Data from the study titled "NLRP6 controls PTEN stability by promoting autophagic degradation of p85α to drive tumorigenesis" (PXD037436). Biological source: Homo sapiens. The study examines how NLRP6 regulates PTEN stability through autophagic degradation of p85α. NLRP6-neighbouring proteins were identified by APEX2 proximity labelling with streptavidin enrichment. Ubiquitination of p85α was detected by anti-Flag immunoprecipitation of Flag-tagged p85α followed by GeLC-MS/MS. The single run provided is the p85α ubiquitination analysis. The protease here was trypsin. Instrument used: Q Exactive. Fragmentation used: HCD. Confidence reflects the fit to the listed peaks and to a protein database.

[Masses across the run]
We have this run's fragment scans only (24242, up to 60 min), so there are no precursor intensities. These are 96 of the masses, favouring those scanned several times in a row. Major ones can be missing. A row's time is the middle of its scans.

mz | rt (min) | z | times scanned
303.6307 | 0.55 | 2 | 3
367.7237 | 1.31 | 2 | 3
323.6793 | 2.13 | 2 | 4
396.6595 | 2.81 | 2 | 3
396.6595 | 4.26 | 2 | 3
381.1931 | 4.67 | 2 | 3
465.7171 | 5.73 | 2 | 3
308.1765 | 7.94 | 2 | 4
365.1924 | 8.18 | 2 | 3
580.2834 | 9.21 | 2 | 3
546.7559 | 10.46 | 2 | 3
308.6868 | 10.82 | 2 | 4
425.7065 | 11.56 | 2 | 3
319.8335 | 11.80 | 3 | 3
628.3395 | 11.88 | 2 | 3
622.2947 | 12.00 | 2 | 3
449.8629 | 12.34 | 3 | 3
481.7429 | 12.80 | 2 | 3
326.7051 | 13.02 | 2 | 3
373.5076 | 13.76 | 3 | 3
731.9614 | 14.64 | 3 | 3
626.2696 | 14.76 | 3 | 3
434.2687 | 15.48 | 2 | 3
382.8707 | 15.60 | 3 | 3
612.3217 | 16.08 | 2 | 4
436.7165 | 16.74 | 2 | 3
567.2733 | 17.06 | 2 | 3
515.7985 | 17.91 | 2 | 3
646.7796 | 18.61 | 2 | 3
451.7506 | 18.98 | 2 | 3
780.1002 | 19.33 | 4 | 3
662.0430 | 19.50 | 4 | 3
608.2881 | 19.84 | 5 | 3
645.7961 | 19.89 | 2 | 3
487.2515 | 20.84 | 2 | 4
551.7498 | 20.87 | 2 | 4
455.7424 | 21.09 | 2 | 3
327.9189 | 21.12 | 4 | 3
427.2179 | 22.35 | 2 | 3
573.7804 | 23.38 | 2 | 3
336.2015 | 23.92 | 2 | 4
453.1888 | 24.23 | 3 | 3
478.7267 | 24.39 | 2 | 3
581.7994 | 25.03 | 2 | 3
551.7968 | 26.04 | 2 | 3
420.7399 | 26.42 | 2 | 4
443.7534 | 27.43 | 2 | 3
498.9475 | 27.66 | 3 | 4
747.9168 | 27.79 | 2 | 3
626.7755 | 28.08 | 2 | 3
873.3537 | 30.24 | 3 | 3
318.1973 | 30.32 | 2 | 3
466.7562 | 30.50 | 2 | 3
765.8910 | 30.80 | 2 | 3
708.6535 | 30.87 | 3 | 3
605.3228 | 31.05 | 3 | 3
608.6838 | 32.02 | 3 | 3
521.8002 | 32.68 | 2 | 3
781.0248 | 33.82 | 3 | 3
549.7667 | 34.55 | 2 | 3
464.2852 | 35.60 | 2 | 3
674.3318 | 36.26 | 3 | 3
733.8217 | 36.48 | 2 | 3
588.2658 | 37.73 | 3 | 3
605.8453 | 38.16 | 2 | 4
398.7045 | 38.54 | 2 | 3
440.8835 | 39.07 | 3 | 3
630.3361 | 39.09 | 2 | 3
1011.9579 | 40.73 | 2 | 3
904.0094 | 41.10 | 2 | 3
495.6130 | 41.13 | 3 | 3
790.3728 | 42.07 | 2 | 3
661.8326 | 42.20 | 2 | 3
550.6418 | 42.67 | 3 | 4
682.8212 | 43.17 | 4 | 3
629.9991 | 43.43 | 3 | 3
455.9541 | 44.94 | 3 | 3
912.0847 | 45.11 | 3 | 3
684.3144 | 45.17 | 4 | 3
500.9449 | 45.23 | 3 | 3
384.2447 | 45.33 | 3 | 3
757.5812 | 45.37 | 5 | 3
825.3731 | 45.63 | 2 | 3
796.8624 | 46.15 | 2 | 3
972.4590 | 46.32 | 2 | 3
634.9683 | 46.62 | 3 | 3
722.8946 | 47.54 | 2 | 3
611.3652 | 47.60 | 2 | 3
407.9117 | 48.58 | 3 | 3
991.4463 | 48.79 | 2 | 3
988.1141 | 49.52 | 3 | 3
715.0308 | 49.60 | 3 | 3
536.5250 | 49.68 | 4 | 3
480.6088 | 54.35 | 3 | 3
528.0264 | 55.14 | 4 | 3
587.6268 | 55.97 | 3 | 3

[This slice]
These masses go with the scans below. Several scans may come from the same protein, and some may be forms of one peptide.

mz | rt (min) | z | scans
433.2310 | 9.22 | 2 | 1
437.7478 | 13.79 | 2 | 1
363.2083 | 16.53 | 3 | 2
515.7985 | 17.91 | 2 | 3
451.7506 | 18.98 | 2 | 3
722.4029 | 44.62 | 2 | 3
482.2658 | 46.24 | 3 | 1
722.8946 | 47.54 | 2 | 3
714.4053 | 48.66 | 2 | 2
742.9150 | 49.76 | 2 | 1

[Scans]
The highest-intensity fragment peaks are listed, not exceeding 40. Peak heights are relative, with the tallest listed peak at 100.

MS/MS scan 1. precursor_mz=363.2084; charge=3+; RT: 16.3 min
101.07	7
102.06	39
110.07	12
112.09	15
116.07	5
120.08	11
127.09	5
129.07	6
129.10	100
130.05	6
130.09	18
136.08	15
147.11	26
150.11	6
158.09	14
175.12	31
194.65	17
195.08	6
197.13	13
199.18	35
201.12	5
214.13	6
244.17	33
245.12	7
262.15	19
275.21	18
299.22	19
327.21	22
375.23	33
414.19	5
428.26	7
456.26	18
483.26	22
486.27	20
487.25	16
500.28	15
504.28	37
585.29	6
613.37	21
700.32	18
Sequence: [+57.0215]-RLEEDLKK (prob. 80%)
From: Phosphatidylinositol 3-kinase regulatory subunit alpha (PIK3R1, P27986), if the peptide is right
Matched peaks:
101.07	7	?
102.06	39	imm(E)
110.07	12	?
112.09	15	imm(R-17)
116.07	5	?
120.08	11	?
127.09	5	?
129.07	6	?
129.10	100	y1-18
130.05	6	?
130.09	18	y1-17
136.08	15	?
147.11	26	y1
150.11	6	?
158.09	14	?
175.12	31	?
194.65	17	y3^2+
195.08	6	?
197.13	13	?
199.18	35	?
201.12	5	?
214.13	6	b1
244.17	33	?
245.12	7	?
262.15	19	?
275.21	18	y2
299.22	19	a2
327.21	22	b2
375.23	33	?
414.19	5	?
428.26	7	a3
456.26	18	b3
483.26	22	?
486.27	20	?
487.25	16	?
500.28	15	?
504.28	37	?
585.29	6	?
613.37	21	?
700.32	18	b5

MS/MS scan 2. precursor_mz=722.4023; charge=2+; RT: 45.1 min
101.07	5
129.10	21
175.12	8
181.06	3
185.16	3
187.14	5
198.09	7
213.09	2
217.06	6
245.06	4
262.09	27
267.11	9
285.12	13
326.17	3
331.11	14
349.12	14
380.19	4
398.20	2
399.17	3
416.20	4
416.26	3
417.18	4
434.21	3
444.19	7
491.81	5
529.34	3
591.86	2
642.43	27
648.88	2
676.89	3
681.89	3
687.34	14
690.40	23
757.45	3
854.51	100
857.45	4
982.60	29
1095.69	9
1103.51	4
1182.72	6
Sequence: M[+15.9949]NSIKPDLIQLR (prob. 99%)
From: Phosphatidylinositol 3-kinase regulatory subunit alpha (PIK3R1, P27986) (or a close relative)
Matched peaks:
101.07	5	imm(Q)
129.10	21	?
175.12	8	y1
181.06	3	?
185.16	3	?
187.14	5	?
198.09	7	b2-64
213.09	2	int(PD)
217.06	6	?
245.06	4	b2-17
262.09	27	b2
267.11	9	?
285.12	13	b3-64
326.17	3	int(PDL)
331.11	14	b3-18
349.12	14	b3
380.19	4	?
398.20	2	b4-64
399.17	3	?
416.20	4	?
416.26	3	y3
417.18	4	?
434.21	3	?
444.19	7	b4-18
491.81	5	y8^2+
529.34	3	y4
591.86	2	y10^2+
642.43	27	y5
648.88	2	y11^2+
676.89	3	?
681.89	3	?
687.34	14	b6
690.40	23	precursor-64^2+
757.45	3	y6
854.51	100	y7
857.45	4	?
982.60	29	y8
1095.69	9	y9
1103.51	4	?
1182.72	6	y10

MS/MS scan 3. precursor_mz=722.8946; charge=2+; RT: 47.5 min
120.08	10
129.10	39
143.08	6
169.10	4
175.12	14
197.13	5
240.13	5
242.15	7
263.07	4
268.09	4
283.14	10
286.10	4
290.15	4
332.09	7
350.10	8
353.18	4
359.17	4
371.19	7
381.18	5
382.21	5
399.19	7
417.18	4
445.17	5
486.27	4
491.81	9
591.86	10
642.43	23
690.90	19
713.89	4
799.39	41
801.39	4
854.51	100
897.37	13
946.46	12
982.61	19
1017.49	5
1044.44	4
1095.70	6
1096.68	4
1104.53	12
Relative to scan 2, this peptide measures about 0.98 Da heavier. Shared peaks include that scan's y1, y5, y7, y8, y8^2+ and y10^2+. Moved by the same mass: scan 2's b2 to 263.07, b3 to 350.10.
Sequence: M[+15.9949]N[+0.9840]SIKPDLIQLR (prob. 99%)
From: Phosphatidylinositol 3-kinase regulatory subunit alpha (PIK3R1, P27986) (or a close relative)
Matched peaks:
120.08	10	?
129.10	39	?
143.08	6	?
169.10	4	?
175.12	14	y1
197.13	5	?
240.13	5	?
242.15	7	int(IQ)
263.07	4	b2
268.09	4	?
283.14	10	?
286.10	4	b3-64
290.15	4	?
332.09	7	b3-18
350.10	8	b3
353.18	4	?
359.17	4	?
371.19	7	?
381.18	5	?
382.21	5	?
399.19	7	b4-64
417.18	4	?
445.17	5	b4-18
486.27	4	?
491.81	9	y8^2+
591.86	10	y10^2+
642.43	23	y5
690.90	19	precursor-64^2+
713.89	4	precursor-18^2+
799.39	41	?
801.39	4	?
854.51	100	y7
897.37	13	?
946.46	12	?
982.61	19	y8
1017.49	5	?
1044.44	4	?
1095.70	6	?
1096.68	4	?
1104.53	12	?

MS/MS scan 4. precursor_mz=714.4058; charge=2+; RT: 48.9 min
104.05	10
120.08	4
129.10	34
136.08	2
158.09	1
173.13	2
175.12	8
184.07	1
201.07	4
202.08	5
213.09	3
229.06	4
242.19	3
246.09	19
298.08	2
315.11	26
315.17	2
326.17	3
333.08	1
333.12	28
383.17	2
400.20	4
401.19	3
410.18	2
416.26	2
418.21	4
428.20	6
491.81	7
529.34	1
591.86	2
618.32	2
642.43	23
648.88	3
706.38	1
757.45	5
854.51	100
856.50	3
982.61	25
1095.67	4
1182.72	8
Compared with scan 2, the neutral mass is about 15.99 Da lighter. Recurring here: that scan's y5, y6, y7, y8, y8^2+, y10, y10^2+ and y11^2+. Moved by the same mass: that scan's b2 to 246.09, b3 to 333.12.
Sequence: MNSIKPDLIQLR (prob. 99%)
From: Phosphatidylinositol 3-kinase regulatory subunit alpha (PIK3R1, P27986) (or a close relative)
Matched peaks:
104.05	10	imm(M)
120.08	4	?
129.10	34	?
136.08	2	?
158.09	1	y1-17
173.13	2	?
175.12	8	y1
184.07	1	int(NS-18)
201.07	4	?
202.08	5	int(NS)
213.09	3	int(PD)
229.06	4	b2-17
242.19	3	int(IK)
246.09	19	b2
298.08	2	?
315.11	26	b3-18
315.17	2	int(NSI)
326.17	3	int(PDL)
333.08	1	?
333.12	28	b3
383.17	2	?
400.20	4	?
401.19	3	?
410.18	2	?
416.26	2	y3
418.21	4	?
428.20	6	b4-18
491.81	7	y8^2+
529.34	1	y4
591.86	2	y10^2+
618.32	2	?
642.43	23	y5
648.88	3	y11^2+
706.38	1	?
757.45	5	y6
854.51	100	y7
856.50	3	?
982.61	25	y8
1095.67	4	?
1182.72	8	y10

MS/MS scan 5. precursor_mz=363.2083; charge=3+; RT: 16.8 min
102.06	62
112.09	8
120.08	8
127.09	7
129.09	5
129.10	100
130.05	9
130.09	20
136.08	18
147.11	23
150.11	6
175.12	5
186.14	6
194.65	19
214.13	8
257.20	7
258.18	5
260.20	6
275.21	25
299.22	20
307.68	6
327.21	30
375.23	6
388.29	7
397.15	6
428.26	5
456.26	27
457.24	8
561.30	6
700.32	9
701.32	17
Sequence: [+57.0215]-RLEEDLKK (prob. 85%)
From: Phosphatidylinositol 3-kinase regulatory subunit alpha (PIK3R1, P27986)
Matched peaks:
102.06	62	imm(E)
112.09	8	imm(R-17)
120.08	8	?
127.09	7	?
129.09	5	?
129.10	100	y1-18
130.05	9	?
130.09	20	y1-17
136.08	18	?
147.11	23	y1
150.11	6	?
175.12	5	?
186.14	6	a1
194.65	19	y3^2+
214.13	8	b1
257.20	7	y2-18
258.18	5	y2-17
260.20	6	?
275.21	25	y2
299.22	20	a2
307.68	6	y5-18^2+
327.21	30	b2
375.23	6	?
388.29	7	y3
397.15	6	?
428.26	5	a3
456.26	27	b3
457.24	8	?
561.30	6	?
700.32	9	b5
701.32	17	?

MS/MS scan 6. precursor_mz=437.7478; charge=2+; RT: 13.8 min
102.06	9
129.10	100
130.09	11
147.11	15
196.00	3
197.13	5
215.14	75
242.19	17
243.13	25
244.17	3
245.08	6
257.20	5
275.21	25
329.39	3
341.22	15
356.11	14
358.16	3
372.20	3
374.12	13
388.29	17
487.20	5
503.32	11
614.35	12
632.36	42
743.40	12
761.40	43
Relative to scan 5, the neutral mass is about 213.12 Da lighter. Shared peaks include that scan's y1, y2 and y3. Shifted by that mass: scan 5's b3 to 243.13 (b2 here), b5 to 487.20 (b4 here).
Sequence: LEEDLKK (prob. 99%)
From: Phosphatidylinositol 3-kinase regulatory subunit alpha (PIK3R1, P27986) (or a close relative)
Matched peaks:
102.06	9	imm(E)
129.10	100	y1-18
130.09	11	y1-17
147.11	15	y1
196.00	3	?
197.13	5	?
215.14	75	a2
242.19	17	int(LK)
243.13	25	b2
244.17	3	?
245.08	6	int(ED)
257.20	5	y2-18
275.21	25	y2
329.39	3	?
341.22	15	?
356.11	14	int(EED-18)
358.16	3	int(EDL)
372.20	3	y6-18^2+
374.12	13	int(EED)
388.29	17	y3
487.20	5	b4
503.32	11	y4
614.35	12	y5-18
632.36	42	y5
743.40	12	y6-18
761.40	43	y6

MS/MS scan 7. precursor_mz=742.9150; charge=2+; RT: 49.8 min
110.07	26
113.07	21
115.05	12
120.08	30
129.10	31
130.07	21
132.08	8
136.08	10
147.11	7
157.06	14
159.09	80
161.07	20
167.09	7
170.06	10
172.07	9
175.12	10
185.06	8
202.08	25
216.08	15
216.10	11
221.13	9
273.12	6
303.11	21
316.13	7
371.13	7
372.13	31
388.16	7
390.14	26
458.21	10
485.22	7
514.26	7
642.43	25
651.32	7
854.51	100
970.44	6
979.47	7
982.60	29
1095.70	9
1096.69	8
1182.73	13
Relative to scan 4, the neutral mass is about 57.02 Da heavier. The peaks in common include scan 4's y1, y5, y7, y8 and y10. Moved by the same mass: scan 4's b2 to 303.11, b3 to 390.14.
Sequence: [+57.0215]-MNSIKPDLIQLR (prob. 70%)
From: Phosphatidylinositol 3-kinase regulatory subunit alpha (PIK3R1, P27986) (or a close relative), if the peptide is right
Matched peaks:
110.07	26	?
113.07	21	?
115.05	12	?
120.08	30	?
129.10	31	?
130.07	21	?
132.08	8	?
136.08	10	?
147.11	7	?
157.06	14	?
159.09	80	?
161.07	20	a1
167.09	7	?
170.06	10	?
172.07	9	?
175.12	10	y1
185.06	8	?
202.08	25	int(NS)
216.08	15	?
216.10	11	?
221.13	9	?
273.12	6	?
303.11	21	b2
316.13	7	?
371.13	7	?
372.13	31	b3-18
388.16	7	?
390.14	26	b3
458.21	10	?
485.22	7	b4-18
514.26	7	?
642.43	25	y5
651.32	7	?
854.51	100	y7
970.44	6	?
979.47	7	?
982.60	29	y8
1095.70	9	?
1096.69	8	?
1182.73	13	y10

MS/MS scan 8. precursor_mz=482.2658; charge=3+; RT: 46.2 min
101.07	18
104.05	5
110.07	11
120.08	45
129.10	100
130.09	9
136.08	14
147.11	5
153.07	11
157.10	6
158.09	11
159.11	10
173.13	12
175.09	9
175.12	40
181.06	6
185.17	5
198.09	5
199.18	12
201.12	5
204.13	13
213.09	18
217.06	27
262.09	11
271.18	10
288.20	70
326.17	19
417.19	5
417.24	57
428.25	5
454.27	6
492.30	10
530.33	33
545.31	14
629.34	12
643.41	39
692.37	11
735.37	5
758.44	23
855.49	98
Compared with scan 2, the neutral mass is about 0.99 Da heavier. Shared peaks include scan 2's b2 and y1. Shifted by that mass: scan 2's y3 to 417.24, y4 to 530.33, y5 to 643.41, y6 to 758.44, y7 to 855.49.
Sequence: M[+15.9949]NSIKPDLIQ[+0.9840]LR (prob. 99%)
From: Phosphatidylinositol 3-kinase regulatory subunit alpha (PIK3R1, P27986) (or a close relative)
Matched peaks:
101.07	18	?
104.05	5	imm(M)
110.07	11	?
120.08	45	?
129.10	100	?
130.09	9	?
136.08	14	?
147.11	5	?
153.07	11	?
157.10	6	?
158.09	11	y1-17
159.11	10	?
173.13	12	int(SI-28)
175.09	9	?
175.12	40	y1
181.06	6	?
185.17	5	?
198.09	5	b2-64
199.18	12	?
201.12	5	int(SI)
204.13	13	?
213.09	18	int(PD)
217.06	27	?
262.09	11	b2
271.18	10	y2-17
288.20	70	y2
326.17	19	int(PDL)
417.19	5	?
417.24	57	y3
428.25	5	y7^2+
454.27	6	int(IKPD)
492.30	10	y8^2+
530.33	33	y4
545.31	14	?
629.34	12	?
643.41	39	y5
692.37	11	?
735.37	5	?
758.44	23	y6
855.49	98	y7

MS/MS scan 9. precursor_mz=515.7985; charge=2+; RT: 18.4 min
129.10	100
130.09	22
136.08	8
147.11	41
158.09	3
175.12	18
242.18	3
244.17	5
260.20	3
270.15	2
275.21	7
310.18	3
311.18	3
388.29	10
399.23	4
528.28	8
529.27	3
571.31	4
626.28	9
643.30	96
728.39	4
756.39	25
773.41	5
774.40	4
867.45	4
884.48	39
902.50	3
Compared with scan 5, the neutral mass is about 57.02 Da lighter. The peaks in common include that scan's y1, y2 and y3. Shifted by that mass: scan 5's b3 to 399.23, b5 to 643.30.
Sequence: RLEEDLKK (prob. 98%)
From: Phosphatidylinositol 3-kinase regulatory subunit alpha (PIK3R1, P27986)
Matched peaks:
129.10	100	y1-18
130.09	22	y1-17
136.08	8	?
147.11	41	y1
158.09	3	?
175.12	18	?
242.18	3	int(LK)
244.17	5	?
260.20	3	?
270.15	2	?
275.21	7	y2
310.18	3	?
311.18	3	?
388.29	10	y3
399.23	4	b3
528.28	8	b4
529.27	3	?
571.31	4	?
626.28	9	b5-17
643.30	96	b5
728.39	4	a6
756.39	25	b6
773.41	5	?
774.40	4	?
867.45	4	b7-17
884.48	39	b7
902.50	3	?

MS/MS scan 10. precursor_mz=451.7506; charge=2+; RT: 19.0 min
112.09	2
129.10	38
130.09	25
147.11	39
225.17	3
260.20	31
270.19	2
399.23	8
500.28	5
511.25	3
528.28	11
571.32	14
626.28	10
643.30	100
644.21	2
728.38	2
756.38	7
Compared with scan 9, the neutral mass is about 128.10 Da lighter. Shared peaks include scan 9's b3, b4, b5 and y1. Moved by the same mass: that scan's y3 to 260.20 (y2 here).
Sequence: RLEEDLK (prob. 99%)
From: Phosphatidylinositol 3-kinase regulatory subunit alpha (PIK3R1, P27986)
Matched peaks:
112.09	2	imm(R-17)
129.10	38	y1-18
130.09	25	y1-17
147.11	39	y1
225.17	3	?
260.20	31	y2
270.19	2	b2
399.23	8	b3
500.28	5	a4
511.25	3	b4-17
528.28	11	b4
571.32	14	?
626.28	10	b5-17
643.30	100	b5
644.21	2	?
728.38	2	y6-18
756.38	7	?

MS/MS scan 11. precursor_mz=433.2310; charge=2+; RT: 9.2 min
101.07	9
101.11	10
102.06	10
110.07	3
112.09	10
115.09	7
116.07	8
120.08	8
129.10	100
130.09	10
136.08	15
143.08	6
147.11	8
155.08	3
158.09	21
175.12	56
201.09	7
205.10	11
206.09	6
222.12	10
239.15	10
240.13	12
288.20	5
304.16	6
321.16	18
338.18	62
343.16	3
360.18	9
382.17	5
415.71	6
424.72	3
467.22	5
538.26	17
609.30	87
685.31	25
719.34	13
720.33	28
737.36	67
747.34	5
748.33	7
Sequence: KQAAEYR (prob. 99%)
From: Phosphatidylinositol 3-kinase regulatory subunit alpha (PIK3R1, P27986)
Matched peaks:
101.07	9	imm(Q)
101.11	10	a1
102.06	10	imm(E)
110.07	3	?
112.09	10	imm(R-17)
115.09	7	int(AA-28)
116.07	8	?
120.08	8	?
129.10	100	?
130.09	10	?
136.08	15	imm(Y)
143.08	6	int(AA)
147.11	8	?
155.08	3	?
158.09	21	y1-17
175.12	56	y1
201.09	7	int(AE)
205.10	11	?
206.09	6	?
222.12	10	?
239.15	10	b2-18
240.13	12	b2-17
288.20	5	?
304.16	6	?
321.16	18	y2-17
338.18	62	y2
343.16	3	?
360.18	9	y6-18^2+
382.17	5	?
415.71	6	?
424.72	3	precursor-17^2+
467.22	5	y3
538.26	17	y4
609.30	87	y5
685.31	25	?
719.34	13	y6-18
720.33	28	y6-17
737.36	67	y6
747.34	5	?
748.33	7	?

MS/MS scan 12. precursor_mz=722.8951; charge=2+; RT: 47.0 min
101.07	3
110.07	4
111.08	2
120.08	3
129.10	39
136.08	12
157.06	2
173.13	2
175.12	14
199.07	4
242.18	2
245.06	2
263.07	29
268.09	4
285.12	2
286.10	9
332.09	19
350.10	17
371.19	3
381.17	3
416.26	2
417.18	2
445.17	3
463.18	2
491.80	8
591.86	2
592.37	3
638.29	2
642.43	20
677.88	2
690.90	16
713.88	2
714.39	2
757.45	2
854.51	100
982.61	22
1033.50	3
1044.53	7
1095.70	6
Same precursor as scan 3. Recurring here: scan 3's b2, b3, y1, y5, y7, y8, y8^2+ and y10^2+.
Sequence: M[+15.9949]N[+0.9840]SIKPDLIQLR (prob. 99%)
From: Phosphatidylinositol 3-kinase regulatory subunit alpha (PIK3R1, P27986) (or a close relative)
Matched peaks:
101.07	3	imm(Q)
110.07	4	?
111.08	2	?
120.08	3	?
129.10	39	?
136.08	12	?
157.06	2	?
173.13	2	?
175.12	14	y1
199.07	4	b2-64
242.18	2	int(IK)
245.06	2	b2-18
263.07	29	b2
268.09	4	?
285.12	2	?
286.10	9	b3-64
332.09	19	b3-18
350.10	17	b3
371.19	3	?
381.17	3	?
416.26	2	y3
417.18	2	?
445.17	3	b4-18
463.18	2	?
491.80	8	y8^2+
591.86	2	y10^2+
592.37	3	?
638.29	2	?
642.43	20	y5
677.88	2	?
690.90	16	precursor-64^2+
713.88	2	precursor-18^2+
714.39	2	precursor-17^2+
757.45	2	y6
854.51	100	y7
982.61	22	y8
1033.50	3	?
1044.53	7	?
1095.70	6	y9

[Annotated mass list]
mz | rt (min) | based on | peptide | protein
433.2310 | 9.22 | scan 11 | KQAAEYR | PIK3R1
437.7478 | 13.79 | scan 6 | LEEDLKK | PIK3R1 (or a close relative)
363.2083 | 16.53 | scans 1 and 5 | [+57.0215]-RLEEDLKK | PIK3R1
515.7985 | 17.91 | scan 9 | RLEEDLKK | PIK3R1
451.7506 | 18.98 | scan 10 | RLEEDLK | PIK3R1
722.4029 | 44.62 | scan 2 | M[+15.9949]NSIKPDLIQLR | PIK3R1 (or a close relative)
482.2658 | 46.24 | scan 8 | M[+15.9949]NSIKPDLIQ[+0.9840]LR | PIK3R1 (or a close relative)
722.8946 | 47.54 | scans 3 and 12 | M[+15.9949]N[+0.9840]SIKPDLIQLR | PIK3R1 (or a close relative)
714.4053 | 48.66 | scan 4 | MNSIKPDLIQLR | PIK3R1 (or a close relative)
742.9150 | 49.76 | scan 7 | [+57.0215]-MNSIKPDLIQLR (uncertain) | PIK3R1 (or a close relative), if the peptide is right

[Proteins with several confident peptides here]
- Scans 2, 3, 4, 5, 6, 8, 9, 10, 11 and 12: 5 peptides of Phosphatidylinositol 3-kinase regulatory subunit alpha (PIK3R1, P27986). These scans cover residues 544-557 and 563-574 of its 724 residues. 2 of the peptides could also come from a close relative. Scans 1 and 7 may belong here too.